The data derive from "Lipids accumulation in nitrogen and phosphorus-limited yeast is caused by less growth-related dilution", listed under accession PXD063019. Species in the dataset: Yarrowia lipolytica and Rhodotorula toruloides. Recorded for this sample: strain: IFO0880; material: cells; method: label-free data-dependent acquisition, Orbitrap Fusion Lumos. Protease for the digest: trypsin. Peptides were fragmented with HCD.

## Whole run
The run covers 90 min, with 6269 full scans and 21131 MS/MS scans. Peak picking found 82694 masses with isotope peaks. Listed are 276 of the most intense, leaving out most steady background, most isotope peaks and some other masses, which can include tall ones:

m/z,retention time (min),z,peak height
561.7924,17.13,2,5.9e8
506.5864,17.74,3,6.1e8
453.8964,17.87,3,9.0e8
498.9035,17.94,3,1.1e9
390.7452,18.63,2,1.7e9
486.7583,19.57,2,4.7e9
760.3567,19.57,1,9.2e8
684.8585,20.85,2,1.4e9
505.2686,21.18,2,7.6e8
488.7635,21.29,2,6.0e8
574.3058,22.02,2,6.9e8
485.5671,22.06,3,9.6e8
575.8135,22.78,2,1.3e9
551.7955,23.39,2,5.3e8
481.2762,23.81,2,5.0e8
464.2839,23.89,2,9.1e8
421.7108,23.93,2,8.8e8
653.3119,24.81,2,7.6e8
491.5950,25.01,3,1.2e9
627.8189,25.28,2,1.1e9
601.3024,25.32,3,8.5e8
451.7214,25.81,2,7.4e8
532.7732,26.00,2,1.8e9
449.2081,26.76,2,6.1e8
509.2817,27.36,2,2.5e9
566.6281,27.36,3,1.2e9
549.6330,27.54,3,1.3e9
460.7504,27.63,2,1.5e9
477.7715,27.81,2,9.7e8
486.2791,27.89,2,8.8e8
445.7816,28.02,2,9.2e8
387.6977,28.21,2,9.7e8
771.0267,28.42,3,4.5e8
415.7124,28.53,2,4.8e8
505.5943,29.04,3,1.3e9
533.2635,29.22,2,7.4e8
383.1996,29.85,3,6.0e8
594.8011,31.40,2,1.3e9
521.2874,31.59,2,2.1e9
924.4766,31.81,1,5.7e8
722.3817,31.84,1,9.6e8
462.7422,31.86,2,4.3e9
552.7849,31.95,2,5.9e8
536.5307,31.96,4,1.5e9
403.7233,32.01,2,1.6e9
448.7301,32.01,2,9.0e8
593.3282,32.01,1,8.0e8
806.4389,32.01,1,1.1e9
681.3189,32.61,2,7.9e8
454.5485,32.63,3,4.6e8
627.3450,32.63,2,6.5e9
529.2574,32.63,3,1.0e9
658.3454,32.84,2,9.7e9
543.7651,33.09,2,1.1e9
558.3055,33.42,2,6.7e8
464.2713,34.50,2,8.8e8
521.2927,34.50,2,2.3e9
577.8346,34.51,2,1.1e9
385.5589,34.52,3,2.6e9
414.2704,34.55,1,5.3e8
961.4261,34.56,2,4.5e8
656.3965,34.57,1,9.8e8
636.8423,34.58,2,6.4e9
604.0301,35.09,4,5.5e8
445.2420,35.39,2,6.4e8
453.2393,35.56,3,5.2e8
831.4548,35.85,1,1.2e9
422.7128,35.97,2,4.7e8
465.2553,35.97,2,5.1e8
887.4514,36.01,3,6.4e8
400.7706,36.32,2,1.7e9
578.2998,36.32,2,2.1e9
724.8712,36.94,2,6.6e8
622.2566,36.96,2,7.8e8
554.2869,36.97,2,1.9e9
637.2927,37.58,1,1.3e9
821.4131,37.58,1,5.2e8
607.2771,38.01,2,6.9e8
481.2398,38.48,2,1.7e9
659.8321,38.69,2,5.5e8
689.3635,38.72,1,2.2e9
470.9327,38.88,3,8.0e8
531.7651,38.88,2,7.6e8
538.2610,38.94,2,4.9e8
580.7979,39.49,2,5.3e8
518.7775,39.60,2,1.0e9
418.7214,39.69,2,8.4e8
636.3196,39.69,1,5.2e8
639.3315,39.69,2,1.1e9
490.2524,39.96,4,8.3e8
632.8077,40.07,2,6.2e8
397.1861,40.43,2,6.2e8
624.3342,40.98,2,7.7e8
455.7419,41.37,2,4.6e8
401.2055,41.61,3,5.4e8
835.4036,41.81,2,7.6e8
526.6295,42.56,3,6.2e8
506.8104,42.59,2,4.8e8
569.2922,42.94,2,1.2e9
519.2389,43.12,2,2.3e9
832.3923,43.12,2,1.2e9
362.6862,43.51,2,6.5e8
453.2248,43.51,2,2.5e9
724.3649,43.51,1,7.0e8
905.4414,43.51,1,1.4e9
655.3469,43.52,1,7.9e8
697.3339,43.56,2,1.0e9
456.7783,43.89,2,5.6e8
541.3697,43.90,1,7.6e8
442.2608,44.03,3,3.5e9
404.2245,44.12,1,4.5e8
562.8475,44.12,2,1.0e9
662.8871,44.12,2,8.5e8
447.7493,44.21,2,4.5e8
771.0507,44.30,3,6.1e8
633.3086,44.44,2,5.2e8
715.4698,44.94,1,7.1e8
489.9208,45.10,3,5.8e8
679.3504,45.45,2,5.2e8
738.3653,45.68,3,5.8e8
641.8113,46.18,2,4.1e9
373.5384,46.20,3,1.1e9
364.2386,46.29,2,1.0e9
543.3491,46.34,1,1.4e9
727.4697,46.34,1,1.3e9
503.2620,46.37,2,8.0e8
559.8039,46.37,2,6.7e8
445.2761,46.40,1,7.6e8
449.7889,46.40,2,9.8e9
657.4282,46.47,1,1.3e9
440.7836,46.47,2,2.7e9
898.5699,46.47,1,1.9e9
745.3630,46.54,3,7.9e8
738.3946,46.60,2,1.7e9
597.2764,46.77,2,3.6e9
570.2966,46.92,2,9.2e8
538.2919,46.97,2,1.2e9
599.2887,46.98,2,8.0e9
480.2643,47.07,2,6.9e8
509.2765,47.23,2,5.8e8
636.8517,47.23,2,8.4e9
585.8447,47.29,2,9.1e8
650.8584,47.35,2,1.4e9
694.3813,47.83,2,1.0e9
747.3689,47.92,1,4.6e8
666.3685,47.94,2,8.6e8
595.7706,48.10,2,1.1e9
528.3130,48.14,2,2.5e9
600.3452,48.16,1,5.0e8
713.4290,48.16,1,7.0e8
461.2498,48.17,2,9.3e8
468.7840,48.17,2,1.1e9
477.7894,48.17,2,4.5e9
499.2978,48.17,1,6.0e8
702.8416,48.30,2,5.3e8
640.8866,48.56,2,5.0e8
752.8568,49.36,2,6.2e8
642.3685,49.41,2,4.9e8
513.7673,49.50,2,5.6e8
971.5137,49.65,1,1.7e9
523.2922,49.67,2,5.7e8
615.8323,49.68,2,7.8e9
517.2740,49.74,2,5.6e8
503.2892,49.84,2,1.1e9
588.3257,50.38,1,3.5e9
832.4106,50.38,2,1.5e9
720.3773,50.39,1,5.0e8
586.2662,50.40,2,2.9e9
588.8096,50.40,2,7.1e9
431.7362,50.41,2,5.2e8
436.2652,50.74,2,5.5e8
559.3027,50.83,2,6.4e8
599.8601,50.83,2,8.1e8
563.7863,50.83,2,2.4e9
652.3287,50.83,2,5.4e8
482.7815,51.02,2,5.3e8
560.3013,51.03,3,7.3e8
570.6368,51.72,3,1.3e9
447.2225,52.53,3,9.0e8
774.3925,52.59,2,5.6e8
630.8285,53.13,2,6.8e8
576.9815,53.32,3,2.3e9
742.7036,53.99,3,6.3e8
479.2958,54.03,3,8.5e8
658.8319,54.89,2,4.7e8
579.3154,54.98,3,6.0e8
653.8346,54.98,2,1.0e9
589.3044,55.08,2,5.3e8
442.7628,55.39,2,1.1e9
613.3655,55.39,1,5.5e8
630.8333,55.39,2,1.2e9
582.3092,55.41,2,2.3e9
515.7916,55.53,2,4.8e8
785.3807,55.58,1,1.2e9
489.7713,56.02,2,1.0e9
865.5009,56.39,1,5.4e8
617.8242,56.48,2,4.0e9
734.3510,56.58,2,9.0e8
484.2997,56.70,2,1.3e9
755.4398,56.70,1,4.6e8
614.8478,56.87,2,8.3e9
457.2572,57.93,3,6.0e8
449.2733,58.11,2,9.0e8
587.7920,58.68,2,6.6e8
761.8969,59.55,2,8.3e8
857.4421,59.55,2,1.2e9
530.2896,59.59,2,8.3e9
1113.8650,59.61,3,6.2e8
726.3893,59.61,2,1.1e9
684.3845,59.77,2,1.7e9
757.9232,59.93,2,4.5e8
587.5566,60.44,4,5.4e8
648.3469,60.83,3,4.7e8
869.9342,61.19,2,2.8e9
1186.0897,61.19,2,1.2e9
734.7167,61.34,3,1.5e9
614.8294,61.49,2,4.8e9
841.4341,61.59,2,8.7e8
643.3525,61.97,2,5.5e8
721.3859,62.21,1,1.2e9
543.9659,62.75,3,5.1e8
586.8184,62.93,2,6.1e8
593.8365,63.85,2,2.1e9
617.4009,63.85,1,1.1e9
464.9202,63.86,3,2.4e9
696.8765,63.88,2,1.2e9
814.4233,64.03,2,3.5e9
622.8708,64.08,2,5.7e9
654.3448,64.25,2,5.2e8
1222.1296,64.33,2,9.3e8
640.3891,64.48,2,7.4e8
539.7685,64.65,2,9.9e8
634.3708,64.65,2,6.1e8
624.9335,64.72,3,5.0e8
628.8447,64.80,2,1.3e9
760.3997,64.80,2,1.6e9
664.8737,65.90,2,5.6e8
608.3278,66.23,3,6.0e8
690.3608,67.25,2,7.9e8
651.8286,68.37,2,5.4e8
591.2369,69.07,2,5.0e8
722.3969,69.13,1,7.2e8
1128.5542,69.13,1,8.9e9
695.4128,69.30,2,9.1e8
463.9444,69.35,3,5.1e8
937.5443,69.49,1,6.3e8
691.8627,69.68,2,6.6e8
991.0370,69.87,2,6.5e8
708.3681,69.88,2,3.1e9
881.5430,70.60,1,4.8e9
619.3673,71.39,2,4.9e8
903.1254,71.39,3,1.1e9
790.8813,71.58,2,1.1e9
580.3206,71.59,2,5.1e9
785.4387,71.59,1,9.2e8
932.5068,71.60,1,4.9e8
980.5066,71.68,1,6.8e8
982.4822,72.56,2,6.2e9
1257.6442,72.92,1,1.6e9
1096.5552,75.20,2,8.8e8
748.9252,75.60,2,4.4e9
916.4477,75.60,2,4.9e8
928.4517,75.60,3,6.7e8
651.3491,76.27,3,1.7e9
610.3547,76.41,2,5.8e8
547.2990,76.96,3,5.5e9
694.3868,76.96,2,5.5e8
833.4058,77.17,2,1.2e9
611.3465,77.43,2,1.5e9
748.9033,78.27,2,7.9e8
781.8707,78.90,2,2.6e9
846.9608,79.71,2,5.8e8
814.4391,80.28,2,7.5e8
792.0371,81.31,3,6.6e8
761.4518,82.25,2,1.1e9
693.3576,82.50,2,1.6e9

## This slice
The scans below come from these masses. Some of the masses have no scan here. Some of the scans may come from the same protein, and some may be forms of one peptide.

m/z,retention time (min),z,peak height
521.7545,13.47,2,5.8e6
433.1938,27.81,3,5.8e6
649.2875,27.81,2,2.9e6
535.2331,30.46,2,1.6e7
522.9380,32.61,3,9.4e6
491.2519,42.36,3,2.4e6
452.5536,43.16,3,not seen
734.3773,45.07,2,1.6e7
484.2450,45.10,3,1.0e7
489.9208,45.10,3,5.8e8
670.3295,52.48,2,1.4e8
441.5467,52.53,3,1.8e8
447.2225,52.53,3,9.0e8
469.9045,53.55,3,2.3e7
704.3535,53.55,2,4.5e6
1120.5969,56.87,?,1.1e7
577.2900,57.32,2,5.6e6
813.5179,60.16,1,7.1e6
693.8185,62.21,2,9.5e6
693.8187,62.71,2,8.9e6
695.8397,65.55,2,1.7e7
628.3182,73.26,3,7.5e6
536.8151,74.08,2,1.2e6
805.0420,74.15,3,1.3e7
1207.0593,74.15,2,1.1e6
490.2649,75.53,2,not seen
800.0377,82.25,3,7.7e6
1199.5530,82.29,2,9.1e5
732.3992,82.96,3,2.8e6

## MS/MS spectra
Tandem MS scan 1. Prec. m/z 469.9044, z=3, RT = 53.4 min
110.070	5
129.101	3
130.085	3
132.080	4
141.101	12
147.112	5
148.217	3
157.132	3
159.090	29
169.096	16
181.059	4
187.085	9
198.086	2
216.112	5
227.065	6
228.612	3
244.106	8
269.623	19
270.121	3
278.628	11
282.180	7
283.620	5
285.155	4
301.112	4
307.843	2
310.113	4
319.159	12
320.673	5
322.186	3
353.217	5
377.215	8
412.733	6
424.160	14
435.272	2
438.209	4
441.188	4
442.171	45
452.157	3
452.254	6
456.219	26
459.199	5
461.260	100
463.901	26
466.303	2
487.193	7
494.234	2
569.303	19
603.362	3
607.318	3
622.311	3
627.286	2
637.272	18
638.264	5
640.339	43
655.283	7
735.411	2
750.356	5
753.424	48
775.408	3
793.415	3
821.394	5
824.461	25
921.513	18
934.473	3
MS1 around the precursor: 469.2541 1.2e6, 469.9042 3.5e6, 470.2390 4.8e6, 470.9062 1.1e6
Fragment ions: 147.11 = y1 +K, 319.16 = y3 +GD, 456.22 = y4 +H, 228.61 = y4(2+), 569.30 = y5 +I, 285.16 = y5(2+), 640.34 = y6 +A, 320.67 = y6(2+), 753.42 = y7 +L, 377.22 = y7(2+), 824.46 = y8 +A, 412.73 = y8(2+), 921.51 = y9 +P, 461.26 = y9(2+), 301.11 = b3 +QDG, 487.19 = b4 +W, 655.28 = b6 +PA, 129.10 = y1-H2O, 130.09 = y1-NH3, 438.21 = y4-H2O, 735.41 = y7-H2O, 452.25 = y9-H2O(2+), 227.07 = b2-NH3, 637.27 = b6-H2O, 750.36 = b7-H2O, 821.39 = b8-H2O, 934.47 = b9-H2O, 459.20 = a4, 627.29 = a6, 463.90 = precursor-H2O(3+), 141.10 = int(PA-CO), 169.10 = int(PA), 216.11 = int(GW-CO), 244.11 = int(GW), 282.18 = int(PAL), 310.11 = int(HGD), 322.19 = int(AIH), 353.22 = int(PALA), 435.27 = int(LAIH), 466.30 = int(PALAI), 603.36 = int(PALAIH), 110.07 = immonium H, 159.09 = immonium W
First choice: QDGWPALAIHGDK, 99%
From: RNA helicase (FGENESH: predicted gene_14.60, A0A0K3CLW6)

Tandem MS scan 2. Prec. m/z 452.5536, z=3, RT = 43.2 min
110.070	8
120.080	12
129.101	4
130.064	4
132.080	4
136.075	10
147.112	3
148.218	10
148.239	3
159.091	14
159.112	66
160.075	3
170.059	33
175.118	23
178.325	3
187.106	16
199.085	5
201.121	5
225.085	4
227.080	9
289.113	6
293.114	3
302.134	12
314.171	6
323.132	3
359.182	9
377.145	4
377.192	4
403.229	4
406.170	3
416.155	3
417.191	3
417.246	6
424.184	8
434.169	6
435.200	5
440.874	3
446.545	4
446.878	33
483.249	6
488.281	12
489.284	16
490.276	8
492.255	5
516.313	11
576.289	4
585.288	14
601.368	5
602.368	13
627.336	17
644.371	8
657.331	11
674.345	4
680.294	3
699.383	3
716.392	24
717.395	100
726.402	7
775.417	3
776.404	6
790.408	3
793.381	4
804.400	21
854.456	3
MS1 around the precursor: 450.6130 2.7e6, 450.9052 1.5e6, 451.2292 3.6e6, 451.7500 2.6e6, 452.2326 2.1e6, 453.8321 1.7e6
Fragment ions: 175.12 = y1 +R, 377.19 = y2 +W[Oxidation], 490.28 = y3 +I, 627.34 = y4 +H, 314.17 = y4(2+), 726.40 = y5 +V, 854.46 = y6 +Q, 492.26 = y7(2+) +E, 585.29 = y9(2+) +GE, 359.18 = y2-H2O, 483.25 = y7-H2O(2+), 446.55 = precursor-H2O(3+), 446.88 = precursor-NH3(3+), 110.07 = immonium H, 159.09 = immonium W
First choice: WGEEQVHIW[Oxidation]R, 90%
From: Phosphoglycerate mutase (FGENESH: predicted gene_11.198, A0A0K3CRQ8)

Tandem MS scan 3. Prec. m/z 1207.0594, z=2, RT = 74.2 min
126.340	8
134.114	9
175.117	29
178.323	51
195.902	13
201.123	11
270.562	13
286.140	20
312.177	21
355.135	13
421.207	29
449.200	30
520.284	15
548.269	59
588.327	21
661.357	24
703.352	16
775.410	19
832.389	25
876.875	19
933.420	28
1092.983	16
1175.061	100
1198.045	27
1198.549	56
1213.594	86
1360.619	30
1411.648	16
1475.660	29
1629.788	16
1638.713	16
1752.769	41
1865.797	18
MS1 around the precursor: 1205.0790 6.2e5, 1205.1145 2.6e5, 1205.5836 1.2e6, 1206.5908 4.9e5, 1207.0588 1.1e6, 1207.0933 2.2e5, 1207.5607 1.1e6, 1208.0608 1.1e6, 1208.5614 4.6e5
Fragment ions: 175.12 = y1 +R, 312.18 = y2 +H, 588.33 = y4 +YI, 703.35 = y5 +D, 832.39 = y6 +E, 1213.59 = y10, 1360.62 = y11 +M[Oxidation], 1475.66 = y12 +D, 1638.71 = y13 +Y, 1752.77 = y14 +N, 876.88 = y14(2+), 933.42 = y15(2+) +I, 1092.98 = y18(2+) +GYV, 286.14 = b3 +DIG, 449.20 = b4 +Y, 548.27 = b5 +V, 661.36 = b6 +I, 775.41 = b7 +N, 1411.65 = b12, 201.12 = a2, 421.21 = a4, 1175.06 = precursor-CH4SO(2+), 1198.05 = precursor-H2O(2+), 1198.55 = precursor-NH3(2+)
First choice: DIGYVINYDM[Oxidation]PNGIEDYIHR, 99%
From: RNA helicase (FGENESH: predicted gene_14.60, A0A0K3CLW6)

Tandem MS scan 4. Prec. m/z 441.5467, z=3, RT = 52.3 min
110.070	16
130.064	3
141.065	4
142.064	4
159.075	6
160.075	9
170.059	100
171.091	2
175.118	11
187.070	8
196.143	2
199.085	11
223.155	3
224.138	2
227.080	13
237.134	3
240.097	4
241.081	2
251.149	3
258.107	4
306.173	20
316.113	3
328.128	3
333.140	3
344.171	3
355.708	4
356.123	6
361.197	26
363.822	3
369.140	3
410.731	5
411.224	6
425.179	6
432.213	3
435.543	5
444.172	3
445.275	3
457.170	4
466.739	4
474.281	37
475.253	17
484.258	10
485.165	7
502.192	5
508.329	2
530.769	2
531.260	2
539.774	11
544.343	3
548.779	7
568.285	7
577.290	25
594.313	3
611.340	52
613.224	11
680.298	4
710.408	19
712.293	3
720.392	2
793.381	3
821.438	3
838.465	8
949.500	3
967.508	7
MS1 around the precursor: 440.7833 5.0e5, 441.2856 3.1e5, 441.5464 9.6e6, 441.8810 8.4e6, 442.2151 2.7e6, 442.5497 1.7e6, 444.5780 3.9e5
Fragment ions: no assignments
First choice: none found

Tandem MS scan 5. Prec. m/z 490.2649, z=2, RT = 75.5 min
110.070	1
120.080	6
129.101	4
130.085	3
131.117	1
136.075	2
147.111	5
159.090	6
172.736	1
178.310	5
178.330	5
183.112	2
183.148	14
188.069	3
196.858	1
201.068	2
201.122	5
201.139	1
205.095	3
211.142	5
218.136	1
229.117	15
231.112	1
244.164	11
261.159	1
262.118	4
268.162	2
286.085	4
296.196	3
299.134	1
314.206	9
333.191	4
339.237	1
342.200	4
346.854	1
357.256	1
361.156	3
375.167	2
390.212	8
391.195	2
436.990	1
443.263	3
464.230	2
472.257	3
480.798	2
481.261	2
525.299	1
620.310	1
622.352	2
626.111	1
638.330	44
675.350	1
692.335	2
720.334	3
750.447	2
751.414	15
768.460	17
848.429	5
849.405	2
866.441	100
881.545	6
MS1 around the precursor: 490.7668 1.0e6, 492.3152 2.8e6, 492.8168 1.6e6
Fragment ions: 147.11 = y1 +K, 333.19 = y2 +W, 390.21 = y3 +G, 638.33 = y5 +FT, 751.41 = y6 +L, 866.44 = y7 +N[Deamidated], 229.12 = b2 +LN[Deamidated], 342.20 = b3 +L, 129.10 = y1-H2O, 130.09 = y1-NH3, 620.31 = y5-H2O, 848.43 = y7-H2O, 849.41 = y7-NH3, 201.12 = a2, 314.21 = a3, 481.26 = precursor-H2O(2+), 261.16 = int(LF), 120.08 = immonium F, 159.09 = immonium W
First choice: LN[Deamidated]LFTGWK, 99%
From: Phosphoglycerate mutase (FGENESH: predicted gene_11.198, A0A0K3CRQ8)

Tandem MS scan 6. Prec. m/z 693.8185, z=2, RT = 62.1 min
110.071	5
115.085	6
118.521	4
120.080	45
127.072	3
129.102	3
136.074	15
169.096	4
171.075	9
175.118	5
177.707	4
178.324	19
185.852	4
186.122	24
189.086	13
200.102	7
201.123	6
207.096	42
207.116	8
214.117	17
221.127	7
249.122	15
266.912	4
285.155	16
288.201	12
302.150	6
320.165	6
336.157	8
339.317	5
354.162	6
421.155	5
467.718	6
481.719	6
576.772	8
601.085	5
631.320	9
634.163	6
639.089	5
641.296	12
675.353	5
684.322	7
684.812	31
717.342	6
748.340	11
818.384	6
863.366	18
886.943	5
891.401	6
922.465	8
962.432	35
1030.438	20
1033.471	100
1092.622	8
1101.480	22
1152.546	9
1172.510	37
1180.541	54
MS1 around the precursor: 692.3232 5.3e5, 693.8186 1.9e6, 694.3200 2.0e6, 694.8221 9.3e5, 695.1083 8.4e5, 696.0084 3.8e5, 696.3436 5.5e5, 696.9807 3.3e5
Fragment ions: 207.10 = y2 +TS, 354.16 = y3 +F, 200.10 = b3 +AAG, 748.34 = b7, 863.37 = b8 +D, 962.43 = b9 +V, 481.72 = b9(2+), 1033.47 = b10 +A, 1180.54 = b11 +F, 641.30 = b12(2+) +T, 189.09 = y2-H2O, 336.16 = y3-H2O, 115.09 = a2, 1152.55 = a11, 684.81 = precursor-H2O(2+), 221.13 = int(FT-CO), 249.12 = int(FT), 110.07 = immonium H, 120.08 = immonium F, 136.07 = immonium Y
First choice: AAGYTHFDVAFTS, 99%
From: Phosphoglycerate mutase (FGENESH: predicted gene_11.198, A0A0K3CRQ8)

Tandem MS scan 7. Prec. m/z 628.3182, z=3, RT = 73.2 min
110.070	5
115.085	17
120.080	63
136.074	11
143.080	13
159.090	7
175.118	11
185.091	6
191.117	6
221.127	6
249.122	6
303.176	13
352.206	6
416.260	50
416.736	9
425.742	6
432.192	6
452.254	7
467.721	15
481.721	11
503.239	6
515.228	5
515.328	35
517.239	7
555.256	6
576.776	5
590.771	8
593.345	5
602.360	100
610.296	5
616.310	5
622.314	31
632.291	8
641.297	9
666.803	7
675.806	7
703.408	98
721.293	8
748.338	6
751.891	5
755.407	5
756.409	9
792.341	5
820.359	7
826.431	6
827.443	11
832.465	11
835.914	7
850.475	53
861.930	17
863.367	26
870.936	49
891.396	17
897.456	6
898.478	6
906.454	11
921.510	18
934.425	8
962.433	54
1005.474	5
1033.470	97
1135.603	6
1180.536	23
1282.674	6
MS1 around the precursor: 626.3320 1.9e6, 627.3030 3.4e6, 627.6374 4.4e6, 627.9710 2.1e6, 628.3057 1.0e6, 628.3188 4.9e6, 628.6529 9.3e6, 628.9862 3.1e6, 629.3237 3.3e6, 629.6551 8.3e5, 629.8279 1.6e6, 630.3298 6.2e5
Relative to scan 6, this peptide measures about 496.31 Da heavier. Recurring here: that scan's b7, b8, b9, b9(2+), b10, b11 and b12(2+). Moved by the same mass: scan 6's y2 to 703.41 (y6 here), y3 to 850.48 (y7 here).
Fragment ions: 175.12 = y1 +R, 303.18 = y2 +Q, 416.26 = y3 +L, 515.33 = y4 +V, 602.36 = y5 +S, 703.41 = y6 +T, 352.21 = y6(2+), 850.48 = y7 +F, 425.74 = y7(2+), 921.51 = y8 +A, 1135.60 = y10 +DV, 1282.67 = y11 +F, 870.94 = y15(2+), 906.45 = y16(2+) +A, 143.08 = b2 +AA, 748.34 = b7, 863.37 = b8 +D, 962.43 = b9 +V, 481.72 = b9(2+), 1033.47 = b10 +A, 517.24 = b10(2+), 1180.54 = b11 +F, 590.77 = b11(2+), 641.30 = b12(2+) +T, 832.47 = y7-H2O, 416.74 = y7-H2O(2+), 452.25 = y8-H2O(2+), 751.89 = y13-H2O(2+), 861.93 = y15-H2O(2+), 897.46 = y16-H2O(2+), 632.29 = b12-H2O(2+), 675.81 = b13-H2O(2+), 115.09 = a2, 1005.47 = a10, 622.31 = precursor-H2O(3+), 221.13 = int(FT-CO), 249.12 = int(FT), 110.07 = immonium H, 120.08 = immonium F, 136.07 = immonium Y
First choice: AAGYTHFDVAFTSVLQR, 99%
From: Phosphoglycerate mutase (FGENESH: predicted gene_11.198, A0A0K3CRQ8)

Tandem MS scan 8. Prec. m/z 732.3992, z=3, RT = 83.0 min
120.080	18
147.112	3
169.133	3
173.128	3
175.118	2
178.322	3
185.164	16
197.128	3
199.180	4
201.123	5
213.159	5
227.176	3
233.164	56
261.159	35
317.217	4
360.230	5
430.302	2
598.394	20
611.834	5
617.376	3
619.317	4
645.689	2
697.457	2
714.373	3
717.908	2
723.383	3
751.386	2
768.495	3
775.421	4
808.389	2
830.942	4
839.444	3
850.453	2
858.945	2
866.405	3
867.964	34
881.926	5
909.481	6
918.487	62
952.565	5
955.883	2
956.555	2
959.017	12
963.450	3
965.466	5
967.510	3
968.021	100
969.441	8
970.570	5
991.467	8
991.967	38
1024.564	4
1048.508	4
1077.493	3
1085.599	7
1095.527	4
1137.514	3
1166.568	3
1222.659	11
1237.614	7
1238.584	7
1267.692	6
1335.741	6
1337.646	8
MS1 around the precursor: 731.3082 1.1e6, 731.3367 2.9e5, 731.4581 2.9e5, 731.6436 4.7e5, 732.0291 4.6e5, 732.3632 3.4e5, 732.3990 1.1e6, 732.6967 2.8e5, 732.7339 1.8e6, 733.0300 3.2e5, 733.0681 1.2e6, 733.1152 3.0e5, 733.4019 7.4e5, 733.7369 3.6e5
Fragment ions: 147.11 = y1 +K, 317.22 = y3 +GL, 430.30 = y4 +L, 598.39 = y6 +PA, 697.46 = y7 +V, 768.50 = y8 +A, 970.57 = y9 +W[Oxidation], 1085.60 = y10 +D, 1222.66 = y11 +H, 611.83 = y11(2+), 1335.74 = y12 +I, 717.91 = y13(2+) +V, 775.42 = y14(2+) +D, 839.44 = y15(2+) +Q, 867.96 = y16(2+) +G, 918.49 = y17(2+) +T, 968.02 = y18(2+) +V, 1024.56 = y19(2+) +I, 261.16 = b2 +FI, 360.23 = b3 +V, 830.94 = y15-NH3(2+), 858.95 = y16-H2O(2+), 909.48 = y17-H2O(2+), 959.02 = y18-H2O(2+), 233.16 = a2, 169.13 = int(VP-CO), 173.13 = int(VT-CO), 185.16 = int(IV-CO), 197.13 = int(VP), 201.12 = int(VT), 213.16 = int(IV), 120.08 = immonium F
First choice: FIVTGQDVIHDW[Oxidation]AVPALGLK, 90%
From: Cytochrome c oxidase subunit 2 (FGENESH: predicted gene_4.2, A0A0K3CCV0)

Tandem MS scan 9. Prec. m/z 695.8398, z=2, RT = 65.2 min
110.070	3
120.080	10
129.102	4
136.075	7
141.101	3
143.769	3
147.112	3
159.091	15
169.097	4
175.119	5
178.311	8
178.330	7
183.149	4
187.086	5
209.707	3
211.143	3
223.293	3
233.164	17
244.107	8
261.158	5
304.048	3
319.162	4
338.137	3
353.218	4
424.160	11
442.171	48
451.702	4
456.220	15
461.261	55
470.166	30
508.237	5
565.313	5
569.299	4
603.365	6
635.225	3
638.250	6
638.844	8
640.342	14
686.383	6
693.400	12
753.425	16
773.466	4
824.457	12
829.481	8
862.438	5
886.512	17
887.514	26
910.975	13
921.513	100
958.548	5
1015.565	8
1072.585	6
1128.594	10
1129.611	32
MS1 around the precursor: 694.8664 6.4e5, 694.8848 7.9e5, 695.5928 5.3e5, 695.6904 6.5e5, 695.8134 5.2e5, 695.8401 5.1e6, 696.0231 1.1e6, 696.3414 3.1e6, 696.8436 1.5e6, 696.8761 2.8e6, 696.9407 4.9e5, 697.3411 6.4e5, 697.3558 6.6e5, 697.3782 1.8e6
Against scan 1, the neutral mass is about 17.03 Da lighter. Shared peaks include scan 1's y3, y4, y5, y6, y7, y8, y9 and y9(2+). Shifted by that mass: that scan's b4 to 470.17, b6 to 638.25.
Fragment ions: 147.11 = y1 +K, 319.16 = y3 +GD, 456.22 = y4 +H, 569.30 = y5 +I, 640.34 = y6 +A, 753.43 = y7 +L, 824.46 = y8 +A, 921.51 = y9 +P, 461.26 = y9(2+), 470.17 = b4, 638.25 = b6 +PA, 129.10 = y1-H2O, 442.17 = a4, 141.10 = int(PA-CO), 169.10 = int(PA), 244.11 = int(GW), 353.22 = int(PALA), 603.37 = int(PALAIH), 110.07 = immonium H, 159.09 = immonium W
First choice: [Gln->pyro-Glu]-QDGWPALAIHGDK, 99%
From: RNA helicase (FGENESH: predicted gene_14.60, A0A0K3CLW6)

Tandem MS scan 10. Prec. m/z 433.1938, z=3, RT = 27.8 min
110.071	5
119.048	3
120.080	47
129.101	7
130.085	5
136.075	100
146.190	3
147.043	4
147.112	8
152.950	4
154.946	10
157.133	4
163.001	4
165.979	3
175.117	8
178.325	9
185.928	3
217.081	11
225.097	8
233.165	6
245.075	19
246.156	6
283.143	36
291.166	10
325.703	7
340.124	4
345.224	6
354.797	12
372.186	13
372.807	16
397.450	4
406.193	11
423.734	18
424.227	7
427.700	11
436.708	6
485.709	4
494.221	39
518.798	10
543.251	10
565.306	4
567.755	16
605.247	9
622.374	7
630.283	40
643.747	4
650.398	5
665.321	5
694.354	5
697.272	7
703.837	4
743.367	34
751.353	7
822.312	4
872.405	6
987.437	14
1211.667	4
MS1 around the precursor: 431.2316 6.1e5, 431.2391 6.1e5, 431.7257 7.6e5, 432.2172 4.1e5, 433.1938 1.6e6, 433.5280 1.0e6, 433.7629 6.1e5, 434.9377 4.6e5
Fragment ions: 147.11 = y1 +K, 291.17 = y3 +SG, 406.19 = y4 +D, 543.25 = y5 +H, 630.28 = y6 +S, 743.37 = y7 +I, 372.19 = y7(2+), 872.41 = y8 +E, 436.71 = y8(2+), 987.44 = y9 +D, 494.22 = y9(2+), 567.76 = y10(2+) +F, 129.10 = y1-H2O, 130.09 = y1-NH3, 427.70 = y8-H2O(2+), 485.71 = y9-NH3(2+), 283.14 = a2, 217.08 = int(DE-CO), 225.10 = int(SH), 245.08 = int(DE), 340.12 = int(SHD), 110.07 = immonium H, 120.08 = immonium F, 136.08 = immonium Y
First choice: YFDEISHDSGK, 99%
From: eRF1/Pelota-like N-terminal domain-containing protein (AAT19DRAFT_14707, A0A2T0A8L8)

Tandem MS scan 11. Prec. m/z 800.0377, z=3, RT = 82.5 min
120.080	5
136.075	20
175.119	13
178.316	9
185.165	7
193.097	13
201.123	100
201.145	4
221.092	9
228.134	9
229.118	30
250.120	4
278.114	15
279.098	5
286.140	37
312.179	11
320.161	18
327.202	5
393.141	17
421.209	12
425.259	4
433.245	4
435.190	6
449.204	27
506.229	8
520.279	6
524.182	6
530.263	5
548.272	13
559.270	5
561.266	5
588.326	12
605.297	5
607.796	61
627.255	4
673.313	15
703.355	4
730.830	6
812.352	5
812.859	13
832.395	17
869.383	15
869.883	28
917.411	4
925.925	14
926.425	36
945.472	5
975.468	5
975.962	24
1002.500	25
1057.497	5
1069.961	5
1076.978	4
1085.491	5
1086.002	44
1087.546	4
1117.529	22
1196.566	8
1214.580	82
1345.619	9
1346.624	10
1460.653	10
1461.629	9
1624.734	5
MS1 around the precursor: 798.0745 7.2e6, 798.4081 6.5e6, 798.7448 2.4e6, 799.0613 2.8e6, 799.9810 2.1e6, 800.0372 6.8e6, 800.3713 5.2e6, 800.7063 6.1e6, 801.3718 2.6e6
Compared with scan 3, the neutral mass is about 15.01 Da lighter. Recurring here: that scan's b3, b4, b5, y1, y2, y4, y5 and y6. Moved by the same mass, divided by the ion's charge: that scan's y11 to 1345.62, y12 to 1460.65, y14(2+) to 869.38, y15(2+) to 925.93, y18(2+) to 1085.49.
Fragment ions: 175.12 = y1 +R, 312.18 = y2 +H, 425.26 = y3 +I, 588.33 = y4 +Y, 703.36 = y5 +D, 832.40 = y6 +E, 945.47 = y7 +I, 1002.50 = y8 +G, 1117.53 = y9 +N[Deamidated], 559.27 = y9(2+), 1214.58 = y10 +P, 607.80 = y10(2+), 1345.62 = y11 +M, 673.31 = y11(2+), 1460.65 = y12 +D, 730.83 = y12(2+), 812.35 = y13(2+) +Y, 869.38 = y14(2+) +N, 925.93 = y15(2+) +I, 975.47 = y16(2+) +V, 1085.49 = y18(2+) +GY, 229.12 = b2 +DI, 286.14 = b3 +G, 449.20 = b4 +Y, 548.27 = b5 +V, 1196.57 = y10-H2O, 917.41 = y15-NH3(2+), 1076.98 = y18-NH3(2+), 530.26 = b5-H2O, 201.12 = a2, 421.21 = a4, 520.28 = a5, 193.10 = int(GY-CO), 221.09 = int(GY), 228.13 = int(IN), 250.12 = int(NY-CO), 278.11 = int(NY), 279.10 = int(YD), 320.16 = int(GYV), 327.20 = int(VIN), 393.14 = int(NYD), 433.25 = int(IGYV), 524.18 = int(NYDM), 136.08 = immonium Y, 869.88 = y14(2+) 13C, 1346.62 = y11 13C
First choice: DIGYVINYDMPN[Deamidated]GIEDYIHR, 99%
From: RNA helicase (FGENESH: predicted gene_14.60, A0A0K3CLW6)

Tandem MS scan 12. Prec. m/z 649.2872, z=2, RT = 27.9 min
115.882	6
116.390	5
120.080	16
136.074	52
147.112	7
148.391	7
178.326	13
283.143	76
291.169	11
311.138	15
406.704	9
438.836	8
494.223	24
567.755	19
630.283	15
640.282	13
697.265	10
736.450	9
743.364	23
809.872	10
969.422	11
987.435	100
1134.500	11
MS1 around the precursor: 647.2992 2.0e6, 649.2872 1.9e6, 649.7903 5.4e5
Same neutral mass as scan 10, in a different charge state and at about the same time. The peaks in common include scan 10's y1, y3, y6, y7, y9, y9(2+) and y10(2+).
Fragment ions: 147.11 = y1 +K, 291.17 = y3 +SG, 630.28 = y6 +SHD, 743.36 = y7 +I, 987.44 = y9 +DE, 494.22 = y9(2+), 1134.50 = y10 +F, 567.76 = y10(2+), 311.14 = b2 +YF, 969.42 = y9-H2O, 283.14 = a2, 640.28 = precursor-H2O(2+), 120.08 = immonium F, 136.07 = immonium Y
First choice: YFDEISHDSGK, 99%
From: eRF1/Pelota-like N-terminal domain-containing protein (AAT19DRAFT_14707, A0A2T0A8L8)

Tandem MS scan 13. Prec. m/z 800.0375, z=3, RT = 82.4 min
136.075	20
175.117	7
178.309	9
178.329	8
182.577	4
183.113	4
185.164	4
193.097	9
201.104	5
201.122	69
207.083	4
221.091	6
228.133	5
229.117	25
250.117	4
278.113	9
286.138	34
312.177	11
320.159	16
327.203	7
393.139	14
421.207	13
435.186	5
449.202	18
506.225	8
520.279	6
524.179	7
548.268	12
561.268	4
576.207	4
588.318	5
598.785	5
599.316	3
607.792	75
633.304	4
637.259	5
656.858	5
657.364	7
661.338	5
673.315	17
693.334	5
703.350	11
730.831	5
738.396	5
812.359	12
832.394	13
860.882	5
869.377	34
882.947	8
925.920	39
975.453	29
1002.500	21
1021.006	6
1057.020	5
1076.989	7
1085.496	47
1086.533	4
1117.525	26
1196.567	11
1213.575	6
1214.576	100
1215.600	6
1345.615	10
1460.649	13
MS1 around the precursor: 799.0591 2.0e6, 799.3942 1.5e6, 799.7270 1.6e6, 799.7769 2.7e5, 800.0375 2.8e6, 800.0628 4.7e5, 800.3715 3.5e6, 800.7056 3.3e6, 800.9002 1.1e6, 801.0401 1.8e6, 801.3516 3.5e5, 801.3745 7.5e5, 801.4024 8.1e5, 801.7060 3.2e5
The same precursor as scan 11 and at about the same time. Shared peaks include scan 11's y11(2+), y12, y12(2+), y13(2+), y14(2+), y15(2+), y16(2+) and y18(2+).
Fragment ions: 175.12 = y1 +R, 312.18 = y2 +H, 588.32 = y4 +YI, 703.35 = y5 +D, 832.39 = y6 +E, 1002.50 = y8 +GI, 1117.53 = y9 +N[Deamidated], 1214.58 = y10 +P, 607.79 = y10(2+), 1345.62 = y11 +M, 673.32 = y11(2+), 1460.65 = y12 +D, 730.83 = y12(2+), 812.36 = y13(2+) +Y, 869.38 = y14(2+) +N, 925.92 = y15(2+) +I, 975.45 = y16(2+) +V, 1085.50 = y18(2+) +GY, 229.12 = b2 +DI, 286.14 = b3 +G, 449.20 = b4 +Y, 548.27 = b5 +V, 1196.57 = y10-H2O, 598.79 = y10-H2O(2+), 1076.99 = y18-NH3(2+), 201.12 = a2, 421.21 = a4, 520.28 = a5, 193.10 = int(GY-CO), 221.09 = int(GY), 228.13 = int(IN), 250.12 = int(NY-CO), 278.11 = int(NY), 320.16 = int(GYV), 327.20 = int(VIN), 393.14 = int(NYD), 506.23 = int(INYD), 524.18 = int(NYDM), 136.08 = immonium Y
First choice: DIGYVINYDMPN[Deamidated]GIEDYIHR, 99%
From: RNA helicase (FGENESH: predicted gene_14.60, A0A0K3CLW6)

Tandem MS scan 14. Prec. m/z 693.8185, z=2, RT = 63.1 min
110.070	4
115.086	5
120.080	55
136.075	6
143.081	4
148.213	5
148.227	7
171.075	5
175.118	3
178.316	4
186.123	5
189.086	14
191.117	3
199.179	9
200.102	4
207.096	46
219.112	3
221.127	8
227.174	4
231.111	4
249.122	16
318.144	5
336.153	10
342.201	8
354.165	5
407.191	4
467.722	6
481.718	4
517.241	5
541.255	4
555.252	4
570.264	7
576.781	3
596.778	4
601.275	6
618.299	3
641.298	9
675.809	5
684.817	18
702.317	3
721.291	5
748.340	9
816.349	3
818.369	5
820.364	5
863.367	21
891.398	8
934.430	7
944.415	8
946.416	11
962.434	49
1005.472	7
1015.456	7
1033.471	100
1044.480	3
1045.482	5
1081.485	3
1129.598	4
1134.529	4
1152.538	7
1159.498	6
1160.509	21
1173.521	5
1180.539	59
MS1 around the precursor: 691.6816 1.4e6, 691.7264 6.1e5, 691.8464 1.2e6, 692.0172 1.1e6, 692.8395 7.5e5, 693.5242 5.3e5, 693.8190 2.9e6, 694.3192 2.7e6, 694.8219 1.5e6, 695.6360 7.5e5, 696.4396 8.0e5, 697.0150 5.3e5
Same precursor as scan 6. Recurring here: scan 6's b8, b9, b9(2+), b10, b11, b12(2+), y2 and y3.
Fragment ions: 207.10 = y2 +TS, 354.17 = y3 +F, 143.08 = b2 +AA, 200.10 = b3 +G, 601.28 = b6 +YTH, 748.34 = b7 +F, 863.37 = b8 +D, 962.43 = b9 +V, 481.72 = b9(2+), 1033.47 = b10 +A, 517.24 = b10(2+), 1180.54 = b11 +F, 641.30 = b12(2+) +T, 189.09 = y2-H2O, 336.15 = y3-H2O, 407.19 = y4-H2O, 944.42 = b9-H2O, 1015.46 = b10-H2O, 115.09 = a2, 1005.47 = a10, 1152.54 = a11, 684.82 = precursor-H2O(2+), 191.12 = int(AF-CO), 219.11 = int(AF), 221.13 = int(FT-CO), 231.11 = int(FT-H2O), 249.12 = int(FT), 110.07 = immonium H, 120.08 = immonium F, 136.08 = immonium Y
First choice: AAGYTHFDVAFTS, 99%
From: Phosphoglycerate mutase (FGENESH: predicted gene_11.198, A0A0K3CRQ8)

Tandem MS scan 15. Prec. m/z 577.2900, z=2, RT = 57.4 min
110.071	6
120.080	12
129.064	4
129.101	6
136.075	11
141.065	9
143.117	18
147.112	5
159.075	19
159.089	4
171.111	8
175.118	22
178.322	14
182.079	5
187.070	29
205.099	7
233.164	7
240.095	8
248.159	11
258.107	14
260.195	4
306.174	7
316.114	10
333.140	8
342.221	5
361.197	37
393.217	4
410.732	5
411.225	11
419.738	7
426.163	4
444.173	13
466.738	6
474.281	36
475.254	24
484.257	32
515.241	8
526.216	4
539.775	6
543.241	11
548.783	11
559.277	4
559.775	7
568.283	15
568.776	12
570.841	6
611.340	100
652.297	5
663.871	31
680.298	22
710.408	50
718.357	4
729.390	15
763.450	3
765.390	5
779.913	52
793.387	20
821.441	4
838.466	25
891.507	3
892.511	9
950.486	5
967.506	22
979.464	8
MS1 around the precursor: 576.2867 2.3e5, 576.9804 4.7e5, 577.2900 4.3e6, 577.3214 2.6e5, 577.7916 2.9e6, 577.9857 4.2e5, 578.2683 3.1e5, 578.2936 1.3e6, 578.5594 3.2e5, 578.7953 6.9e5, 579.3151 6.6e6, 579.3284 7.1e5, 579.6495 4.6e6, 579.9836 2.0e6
Fragment ions: 175.12 = y1 +R, 361.20 = y2 +W, 474.28 = y3 +I, 611.34 = y4 +H, 306.17 = y4(2+), 710.41 = y5 +V, 838.47 = y6 +Q, 419.74 = y6(2+), 967.51 = y7 +E, 484.26 = y7(2+), 548.78 = y8(2+) +E, 187.07 = b2 +GE, 316.11 = b3 +E, 444.17 = b4 +Q, 543.24 = b5 +V, 680.30 = b6 +H, 793.39 = b7 +I, 979.46 = b8 +W, 821.44 = y6-NH3, 411.23 = y6-NH3(2+), 950.49 = y7-NH3, 475.25 = y7-H2O(2+), 539.78 = y8-H2O(2+), 426.16 = b4-H2O, 526.22 = b5-NH3, 159.08 = a2, 515.24 = a5, 765.39 = a7, 568.28 = precursor-H2O(2+), 568.78 = precursor-NH3(2+), 240.10 = int(EQ-H2O), 258.11 = int(EQ), 110.07 = immonium H
First choice: GEEQVHIWR, 99%
From: Phosphoglycerate mutase (FGENESH: predicted gene_11.198, A0A0K3CRQ8)

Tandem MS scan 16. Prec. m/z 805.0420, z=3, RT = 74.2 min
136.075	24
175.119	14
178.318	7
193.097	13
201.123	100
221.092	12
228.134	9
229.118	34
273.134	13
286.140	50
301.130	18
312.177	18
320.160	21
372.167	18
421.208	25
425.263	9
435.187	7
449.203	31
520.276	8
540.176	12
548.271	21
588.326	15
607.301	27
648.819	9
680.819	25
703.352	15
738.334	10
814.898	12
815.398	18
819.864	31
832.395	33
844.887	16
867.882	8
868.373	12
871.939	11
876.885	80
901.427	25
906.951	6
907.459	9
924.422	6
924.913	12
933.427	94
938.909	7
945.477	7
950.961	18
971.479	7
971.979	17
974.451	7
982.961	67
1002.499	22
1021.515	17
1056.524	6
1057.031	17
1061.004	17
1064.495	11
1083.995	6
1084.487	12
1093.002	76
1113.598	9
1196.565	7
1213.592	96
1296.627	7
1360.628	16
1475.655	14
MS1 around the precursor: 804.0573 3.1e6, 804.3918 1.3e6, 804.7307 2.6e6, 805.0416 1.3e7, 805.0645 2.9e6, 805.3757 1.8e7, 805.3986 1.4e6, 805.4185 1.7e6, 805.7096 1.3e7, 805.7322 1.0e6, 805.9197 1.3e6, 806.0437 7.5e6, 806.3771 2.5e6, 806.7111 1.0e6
The same neutral mass as scan 3, in a different charge state and at about the same time. Shared peaks include scan 3's y5, y6, y10, y11, y12, y14(2+), y15(2+) and y18(2+).
Fragment ions: 175.12 = y1 +R, 312.18 = y2 +H, 425.26 = y3 +I, 588.33 = y4 +Y, 703.35 = y5 +D, 832.40 = y6 +E, 945.48 = y7 +I, 1002.50 = y8 +G, 1213.59 = y10 +PN, 607.30 = y10(2+), 1360.63 = y11 +M[Oxidation], 680.82 = y11(2+), 1475.66 = y12 +D, 738.33 = y12(2+), 819.86 = y13(2+) +Y, 876.89 = y14(2+) +N, 933.43 = y15(2+) +I, 982.96 = y16(2+) +V, 1064.50 = y17(2+) +Y, 1093.00 = y18(2+) +G, 229.12 = b2 +DI, 286.14 = b3 +G, 449.20 = b4 +Y, 548.27 = b5 +V, 1196.57 = y10-NH3, 1296.63 = y11-CH4SO, 648.82 = y11-CH4SO(2+), 844.89 = y14-CH4SO(2+), 867.88 = y14-H2O(2+), 868.37 = y14-NH3(2+), 901.43 = y15-CH4SO(2+), 924.42 = y15-H2O(2+), 924.91 = y15-NH3(2+), 950.96 = y16-CH4SO(2+), 974.45 = y16-NH3(2+), 1061.00 = y18-CH4SO(2+), 1084.00 = y18-H2O(2+), 1084.49 = y18-NH3(2+), 201.12 = a2, 421.21 = a4, 520.28 = a5, 193.10 = int(GY-CO), 221.09 = int(GY), 228.13 = int(IN), 320.16 = int(GYV), 540.18 = int(NYDM[Oxidation]), 136.08 = immonium Y
First choice: DIGYVINYDM[Oxidation]PNGIEDYIHR, 99%
From: RNA helicase (FGENESH: predicted gene_14.60, A0A0K3CLW6)

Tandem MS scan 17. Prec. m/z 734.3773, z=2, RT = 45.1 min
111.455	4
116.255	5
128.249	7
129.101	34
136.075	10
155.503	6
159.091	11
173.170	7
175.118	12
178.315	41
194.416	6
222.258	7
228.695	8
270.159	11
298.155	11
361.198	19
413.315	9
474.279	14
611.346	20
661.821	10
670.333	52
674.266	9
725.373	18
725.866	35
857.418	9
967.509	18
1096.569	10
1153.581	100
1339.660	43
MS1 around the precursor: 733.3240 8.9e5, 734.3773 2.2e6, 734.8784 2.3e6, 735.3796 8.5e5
Against scan 15, this peptide measures about 314.17 Da heavier. Recurring here: scan 15's y1, y2, y3, y4 and y7. Shifted by that mass: that scan's b5 to 857.42 (b7 here).
Fragment ions: 175.12 = y1 +R, 361.20 = y2 +W, 474.28 = y3 +I, 611.35 = y4 +H, 967.51 = y7 +EQV, 1096.57 = y8 +E, 1153.58 = y9 +G, 1339.66 = y10 +W, 670.33 = y10(2+), 857.42 = b7, 661.82 = y10-NH3(2+), 298.16 = b2-NH3, 725.37 = precursor-H2O(2+), 725.87 = precursor-NH3(2+), 159.09 = immonium W
First choice: KWGEEQVHIWR, 99%
From: Phosphoglycerate mutase (FGENESH: predicted gene_11.198, A0A0K3CRQ8)

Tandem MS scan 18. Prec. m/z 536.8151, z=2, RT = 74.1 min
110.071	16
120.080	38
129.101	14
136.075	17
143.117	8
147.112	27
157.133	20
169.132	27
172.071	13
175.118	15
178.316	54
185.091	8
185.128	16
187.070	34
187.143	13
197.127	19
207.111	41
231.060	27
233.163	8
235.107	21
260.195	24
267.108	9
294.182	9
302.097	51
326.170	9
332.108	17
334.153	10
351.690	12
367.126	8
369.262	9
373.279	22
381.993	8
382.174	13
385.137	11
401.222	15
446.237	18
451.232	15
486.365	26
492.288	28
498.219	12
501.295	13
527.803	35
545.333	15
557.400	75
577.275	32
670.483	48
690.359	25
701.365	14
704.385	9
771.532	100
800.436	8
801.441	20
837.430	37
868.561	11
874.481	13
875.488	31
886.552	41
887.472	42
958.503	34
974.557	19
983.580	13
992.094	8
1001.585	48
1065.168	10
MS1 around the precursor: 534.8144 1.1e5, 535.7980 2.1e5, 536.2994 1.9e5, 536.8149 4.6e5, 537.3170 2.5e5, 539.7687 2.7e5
Fragment ions: 147.11 = y1 +K, 260.20 = y2 +L, 373.28 = y3 +I, 486.37 = y4 +I, 557.40 = y5 +A, 670.48 = y6 +L, 771.53 = y7 +T, 886.55 = y8 +D, 1001.59 = y9 +N[Deamidated], 501.30 = y9(2+), 187.07 = b2 +AN[Deamidated], 302.10 = b3 +D, 129.10 = y1-H2O, 983.58 = y9-H2O, 492.29 = y9-H2O(2+), 385.14 = b4-H2O, 498.22 = b5-H2O, 527.80 = precursor-H2O(2+), 157.13 = int(LA-CO), 185.13 = int(LA), 231.06 = int(N[Deamidated]D), 332.11 = int(N[Deamidated]DT)
First choice: AN[Deamidated]DTLAIILK, 99%
From: Phosphoglycerate mutase (FGENESH: predicted gene_11.198, A0A0K3CRQ8)

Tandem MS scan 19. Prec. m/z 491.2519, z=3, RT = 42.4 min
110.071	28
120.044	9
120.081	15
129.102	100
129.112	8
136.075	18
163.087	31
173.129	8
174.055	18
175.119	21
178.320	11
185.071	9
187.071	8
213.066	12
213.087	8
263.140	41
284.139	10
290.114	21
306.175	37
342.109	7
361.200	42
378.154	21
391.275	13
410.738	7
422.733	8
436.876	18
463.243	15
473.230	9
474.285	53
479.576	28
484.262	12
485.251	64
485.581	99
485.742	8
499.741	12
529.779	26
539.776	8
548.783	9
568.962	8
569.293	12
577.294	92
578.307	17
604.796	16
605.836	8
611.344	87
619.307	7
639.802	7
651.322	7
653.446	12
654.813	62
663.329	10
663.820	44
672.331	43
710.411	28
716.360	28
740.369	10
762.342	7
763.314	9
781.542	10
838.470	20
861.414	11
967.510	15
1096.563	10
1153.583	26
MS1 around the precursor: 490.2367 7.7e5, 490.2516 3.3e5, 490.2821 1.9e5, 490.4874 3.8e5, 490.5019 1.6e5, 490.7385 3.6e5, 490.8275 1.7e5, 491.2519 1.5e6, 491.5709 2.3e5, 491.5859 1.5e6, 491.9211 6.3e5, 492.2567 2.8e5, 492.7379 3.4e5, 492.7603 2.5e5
Against scan 17, the neutral mass is about 3.99 Da heavier. Shared peaks include that scan's y1, y2, y3, y4, y7, y8 and y9. Shifted by that mass, divided by the ion's charge: scan 17's b7 to 861.41, y10(2+) to 672.33.
Fragment ions: 175.12 = y1 +R, 361.20 = y2 +W, 474.29 = y3 +I, 611.34 = y4 +H, 306.18 = y4(2+), 710.41 = y5 +V, 838.47 = y6 +Q, 967.51 = y7 +E, 484.26 = y7(2+), 1096.56 = y8 +E, 548.78 = y8(2+), 1153.58 = y9 +G, 577.29 = y9(2+), 672.33 = y10(2+) +W[Trp->Kynurenin], 762.34 = b6, 861.41 = b7 +V, 499.74 = b8(2+) +H, 539.78 = y8-H2O(2+), 663.33 = y10-H2O(2+), 663.82 = y10-NH3(2+), 485.25 = precursor-H2O(3+), 485.58 = precursor-NH3(3+), 187.07 = int(GE), 110.07 = immonium H, 129.11 = immonium R
First choice: KW[Trp->Kynurenin]GEEQVHIWR, 90%
From: Phosphoglycerate mutase (FGENESH: predicted gene_11.198, A0A0K3CRQ8)

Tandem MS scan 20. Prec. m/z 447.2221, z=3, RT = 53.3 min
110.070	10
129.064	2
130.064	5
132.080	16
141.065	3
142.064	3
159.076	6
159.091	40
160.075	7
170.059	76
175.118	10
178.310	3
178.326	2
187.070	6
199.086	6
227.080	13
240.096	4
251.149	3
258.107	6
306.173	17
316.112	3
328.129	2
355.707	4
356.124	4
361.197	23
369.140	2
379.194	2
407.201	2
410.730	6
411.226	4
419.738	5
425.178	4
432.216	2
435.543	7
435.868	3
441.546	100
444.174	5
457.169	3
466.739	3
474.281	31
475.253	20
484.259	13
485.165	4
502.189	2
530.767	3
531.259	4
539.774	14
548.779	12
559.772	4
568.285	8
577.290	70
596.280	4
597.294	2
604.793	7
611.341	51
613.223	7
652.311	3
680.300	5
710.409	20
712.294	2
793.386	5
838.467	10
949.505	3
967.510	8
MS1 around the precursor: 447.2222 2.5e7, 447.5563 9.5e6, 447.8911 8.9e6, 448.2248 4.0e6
Compared with scan 2, this peptide measures about 15.99 Da lighter. Recurring here: that scan's y1. Moved by the same mass, divided by the ion's charge: that scan's y2 to 361.20, y3 to 474.28, y4 to 611.34, y4(2+) to 306.17, y5 to 710.41.
Fragment ions: 175.12 = y1 +R, 361.20 = y2 +W, 474.28 = y3 +I, 611.34 = y4 +H, 306.17 = y4(2+), 710.41 = y5 +V, 355.71 = y5(2+), 838.47 = y6 +Q, 419.74 = y6(2+), 967.51 = y7 +E, 484.26 = y7(2+), 548.78 = y8(2+) +E, 577.29 = y9(2+) +G, 502.19 = b4, 411.23 = y6-NH3(2+), 949.51 = y7-H2O, 475.25 = y7-H2O(2+), 539.77 = y8-H2O(2+), 568.29 = y9-H2O(2+), 613.22 = b5-NH3, 712.29 = b6-NH3, 425.18 = b7-NH3(2+), 441.55 = precursor-NH3(3+), 159.08 = int(GE-CO), 187.07 = int(GE), 240.10 = int(EQ-H2O), 251.15 = int(HI), 258.11 = int(EQ), 316.11 = int(GEE), 444.17 = int(GEEQ), 110.07 = immonium H, 159.09 = immonium W
First choice: WGEEQVHIWR, 99%
From: Phosphoglycerate mutase (FGENESH: predicted gene_11.198, A0A0K3CRQ8)

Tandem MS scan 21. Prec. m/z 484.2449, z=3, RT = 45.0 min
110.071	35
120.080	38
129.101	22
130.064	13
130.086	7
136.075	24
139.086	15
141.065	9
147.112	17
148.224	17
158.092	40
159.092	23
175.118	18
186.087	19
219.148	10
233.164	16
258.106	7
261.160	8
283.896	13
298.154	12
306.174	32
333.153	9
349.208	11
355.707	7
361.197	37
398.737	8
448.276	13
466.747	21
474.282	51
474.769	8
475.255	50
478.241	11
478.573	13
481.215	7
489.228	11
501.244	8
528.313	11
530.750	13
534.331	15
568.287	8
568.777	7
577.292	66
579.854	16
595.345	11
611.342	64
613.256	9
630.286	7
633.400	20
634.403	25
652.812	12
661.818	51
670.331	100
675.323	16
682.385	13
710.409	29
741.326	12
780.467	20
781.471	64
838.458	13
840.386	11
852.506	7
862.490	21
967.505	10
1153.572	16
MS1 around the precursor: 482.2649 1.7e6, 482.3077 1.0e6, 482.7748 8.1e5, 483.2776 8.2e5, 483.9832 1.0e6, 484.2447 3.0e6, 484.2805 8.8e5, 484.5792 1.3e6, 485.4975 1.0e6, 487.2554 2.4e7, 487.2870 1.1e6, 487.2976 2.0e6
Fragment ions: no assignments
First choice: no peptide assigned

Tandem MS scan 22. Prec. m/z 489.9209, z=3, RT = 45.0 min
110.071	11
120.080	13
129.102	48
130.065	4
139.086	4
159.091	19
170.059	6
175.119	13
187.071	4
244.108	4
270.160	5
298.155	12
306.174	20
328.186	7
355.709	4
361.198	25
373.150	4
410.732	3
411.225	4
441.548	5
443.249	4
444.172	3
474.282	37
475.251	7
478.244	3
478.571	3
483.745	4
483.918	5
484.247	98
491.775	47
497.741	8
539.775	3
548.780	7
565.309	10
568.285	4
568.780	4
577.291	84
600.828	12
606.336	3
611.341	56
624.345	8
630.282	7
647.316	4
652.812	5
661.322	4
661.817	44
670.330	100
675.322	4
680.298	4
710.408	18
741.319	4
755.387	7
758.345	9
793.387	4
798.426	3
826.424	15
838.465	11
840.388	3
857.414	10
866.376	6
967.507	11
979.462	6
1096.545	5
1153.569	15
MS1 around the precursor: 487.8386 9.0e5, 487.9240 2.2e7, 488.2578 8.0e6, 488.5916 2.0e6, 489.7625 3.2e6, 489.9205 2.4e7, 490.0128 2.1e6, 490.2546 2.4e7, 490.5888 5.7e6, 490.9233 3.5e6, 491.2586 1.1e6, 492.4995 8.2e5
Same neutral mass as scan 17, at another charge and at about the same time. Recurring here: scan 17's y1, y2, y3, y4, y7, y8, y9 and y10(2+).
Fragment ions: 175.12 = y1 +R, 361.20 = y2 +W, 474.28 = y3 +I, 611.34 = y4 +H, 306.17 = y4(2+), 710.41 = y5 +V, 355.71 = y5(2+), 838.47 = y6 +Q, 967.51 = y7 +E, 1096.55 = y8 +E, 548.78 = y8(2+), 1153.57 = y9 +G, 577.29 = y9(2+), 670.33 = y10(2+) +W, 630.28 = b5, 758.35 = b6 +Q, 857.41 = b7 +V, 497.74 = b8(2+) +H, 647.32 = b10(2+) +IW, 411.23 = y6-NH3(2+), 475.25 = y7-H2O(2+), 539.78 = y8-H2O(2+), 568.29 = y9-H2O(2+), 568.78 = y9-NH3(2+), 661.32 = y10-H2O(2+), 661.82 = y10-NH3(2+), 298.16 = b2-NH3, 741.32 = b6-NH3, 840.39 = b7-NH3, 483.92 = precursor-H2O(3+), 484.25 = precursor-NH3(3+), 187.07 = int(GE), 244.11 = int(WG), 373.15 = int(WGE), 444.17 = int(GEEQ), 110.07 = immonium H, 159.09 = immonium W
First choice: KWGEEQVHIWR, 99%
From: Phosphoglycerate mutase (FGENESH: predicted gene_11.198, A0A0K3CRQ8)

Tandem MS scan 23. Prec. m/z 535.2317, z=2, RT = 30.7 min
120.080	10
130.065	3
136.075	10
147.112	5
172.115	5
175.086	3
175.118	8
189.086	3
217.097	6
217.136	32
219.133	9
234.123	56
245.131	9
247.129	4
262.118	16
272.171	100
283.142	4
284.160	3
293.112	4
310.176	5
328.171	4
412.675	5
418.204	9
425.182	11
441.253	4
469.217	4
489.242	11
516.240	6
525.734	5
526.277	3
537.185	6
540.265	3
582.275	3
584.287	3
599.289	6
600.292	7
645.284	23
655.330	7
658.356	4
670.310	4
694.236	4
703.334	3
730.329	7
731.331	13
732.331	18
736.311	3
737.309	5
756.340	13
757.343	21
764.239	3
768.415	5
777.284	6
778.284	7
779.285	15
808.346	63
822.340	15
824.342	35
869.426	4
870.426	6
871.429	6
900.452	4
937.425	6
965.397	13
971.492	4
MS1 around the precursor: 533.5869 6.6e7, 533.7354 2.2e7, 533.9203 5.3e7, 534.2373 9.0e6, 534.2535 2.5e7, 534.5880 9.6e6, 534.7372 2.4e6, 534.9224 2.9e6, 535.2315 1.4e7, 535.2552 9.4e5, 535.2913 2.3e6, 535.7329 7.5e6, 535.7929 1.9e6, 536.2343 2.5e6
Fragment ions: 175.12 = y1 +R, 272.17 = y2 +P, 516.24 = y4 +ED, 645.28 = y5 +E, 808.35 = y6 +Y, 262.12 = b2 +NF, 425.18 = b3 +Y, 234.12 = a2, 293.11 = int(YE), 537.19 = int(YEED), 120.08 = immonium F, 136.08 = immonium Y
First choice: NFYEEDPR, 98%
From: RNA helicase (FGENESH: predicted gene_14.60, A0A0K3CLW6)

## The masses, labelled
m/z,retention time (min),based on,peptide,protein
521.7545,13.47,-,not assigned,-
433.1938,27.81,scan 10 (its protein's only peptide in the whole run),YFDEISHDSGK,eRF1/Pelota-like N-terminal domain-containing protein (A0A2T0A8L8) (rests on one peptide)
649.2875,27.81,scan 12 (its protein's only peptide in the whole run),YFDEISHDSGK,eRF1/Pelota-like N-terminal domain-containing protein (A0A2T0A8L8) (rests on one peptide)
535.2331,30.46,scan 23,NFYEEDPR,RNA helicase (A0A0K3CLW6)
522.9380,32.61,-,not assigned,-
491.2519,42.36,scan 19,KW[Trp->Kynurenin]GEEQVHIWR,Phosphoglycerate mutase (A0A0K3CRQ8)
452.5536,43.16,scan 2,WGEEQVHIW[Oxidation]R,Phosphoglycerate mutase (A0A0K3CRQ8)
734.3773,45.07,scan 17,KWGEEQVHIWR,Phosphoglycerate mutase (A0A0K3CRQ8)
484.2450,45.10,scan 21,not assigned,-
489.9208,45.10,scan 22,KWGEEQVHIWR,Phosphoglycerate mutase (A0A0K3CRQ8)
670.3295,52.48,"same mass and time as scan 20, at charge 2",WGEEQVHIWR,Phosphoglycerate mutase (A0A0K3CRQ8)
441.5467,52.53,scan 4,not assigned,-
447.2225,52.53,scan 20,WGEEQVHIWR,Phosphoglycerate mutase (A0A0K3CRQ8)
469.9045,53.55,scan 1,QDGWPALAIHGDK,RNA helicase (A0A0K3CLW6)
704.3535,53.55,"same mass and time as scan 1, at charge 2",QDGWPALAIHGDK,RNA helicase (A0A0K3CLW6)
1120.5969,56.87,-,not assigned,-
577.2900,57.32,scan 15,GEEQVHIWR,Phosphoglycerate mutase (A0A0K3CRQ8)
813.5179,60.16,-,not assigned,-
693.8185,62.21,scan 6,AAGYTHFDVAFTS,Phosphoglycerate mutase (A0A0K3CRQ8)
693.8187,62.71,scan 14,AAGYTHFDVAFTS,Phosphoglycerate mutase (A0A0K3CRQ8)
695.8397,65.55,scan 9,[Gln->pyro-Glu]-QDGWPALAIHGDK,RNA helicase (A0A0K3CLW6)
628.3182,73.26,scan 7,AAGYTHFDVAFTSVLQR,Phosphoglycerate mutase (A0A0K3CRQ8)
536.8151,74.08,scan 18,AN[Deamidated]DTLAIILK,Phosphoglycerate mutase (A0A0K3CRQ8)
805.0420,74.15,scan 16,DIGYVINYDM[Oxidation]PNGIEDYIHR,RNA helicase (A0A0K3CLW6)
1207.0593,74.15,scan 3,DIGYVINYDM[Oxidation]PNGIEDYIHR,RNA helicase (A0A0K3CLW6)
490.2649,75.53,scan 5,LN[Deamidated]LFTGWK,Phosphoglycerate mutase (A0A0K3CRQ8)
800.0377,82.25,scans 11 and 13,DIGYVINYDMPN[Deamidated]GIEDYIHR,RNA helicase (A0A0K3CLW6)
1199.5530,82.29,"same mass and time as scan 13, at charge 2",DIGYVINYDMPN[Deamidated]GIEDYIHR,RNA helicase (A0A0K3CLW6)
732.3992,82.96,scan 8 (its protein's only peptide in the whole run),FIVTGQDVIHDW[Oxidation]AVPALGLK,Cytochrome c oxidase subunit 2 (A0A0K3CCV0) (rests on one peptide)

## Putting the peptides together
- Scans 1, 3, 9, 11, 13, 16 and 23: 3 peptides of RNA helicase (FGENESH: predicted gene_14.60, A0A0K3CLW6). These scans cover residues 84-91, 389-401 and 435-454 of its 556 residues.
- Scans 2, 5, 6, 7, 14, 15, 17, 18, 19, 20 and 22: 7 peptides of Phosphoglycerate mutase (FGENESH: predicted gene_11.198, A0A0K3CRQ8). These scans cover residues 22-29, 50-76 and 110-120 of its 214 residues.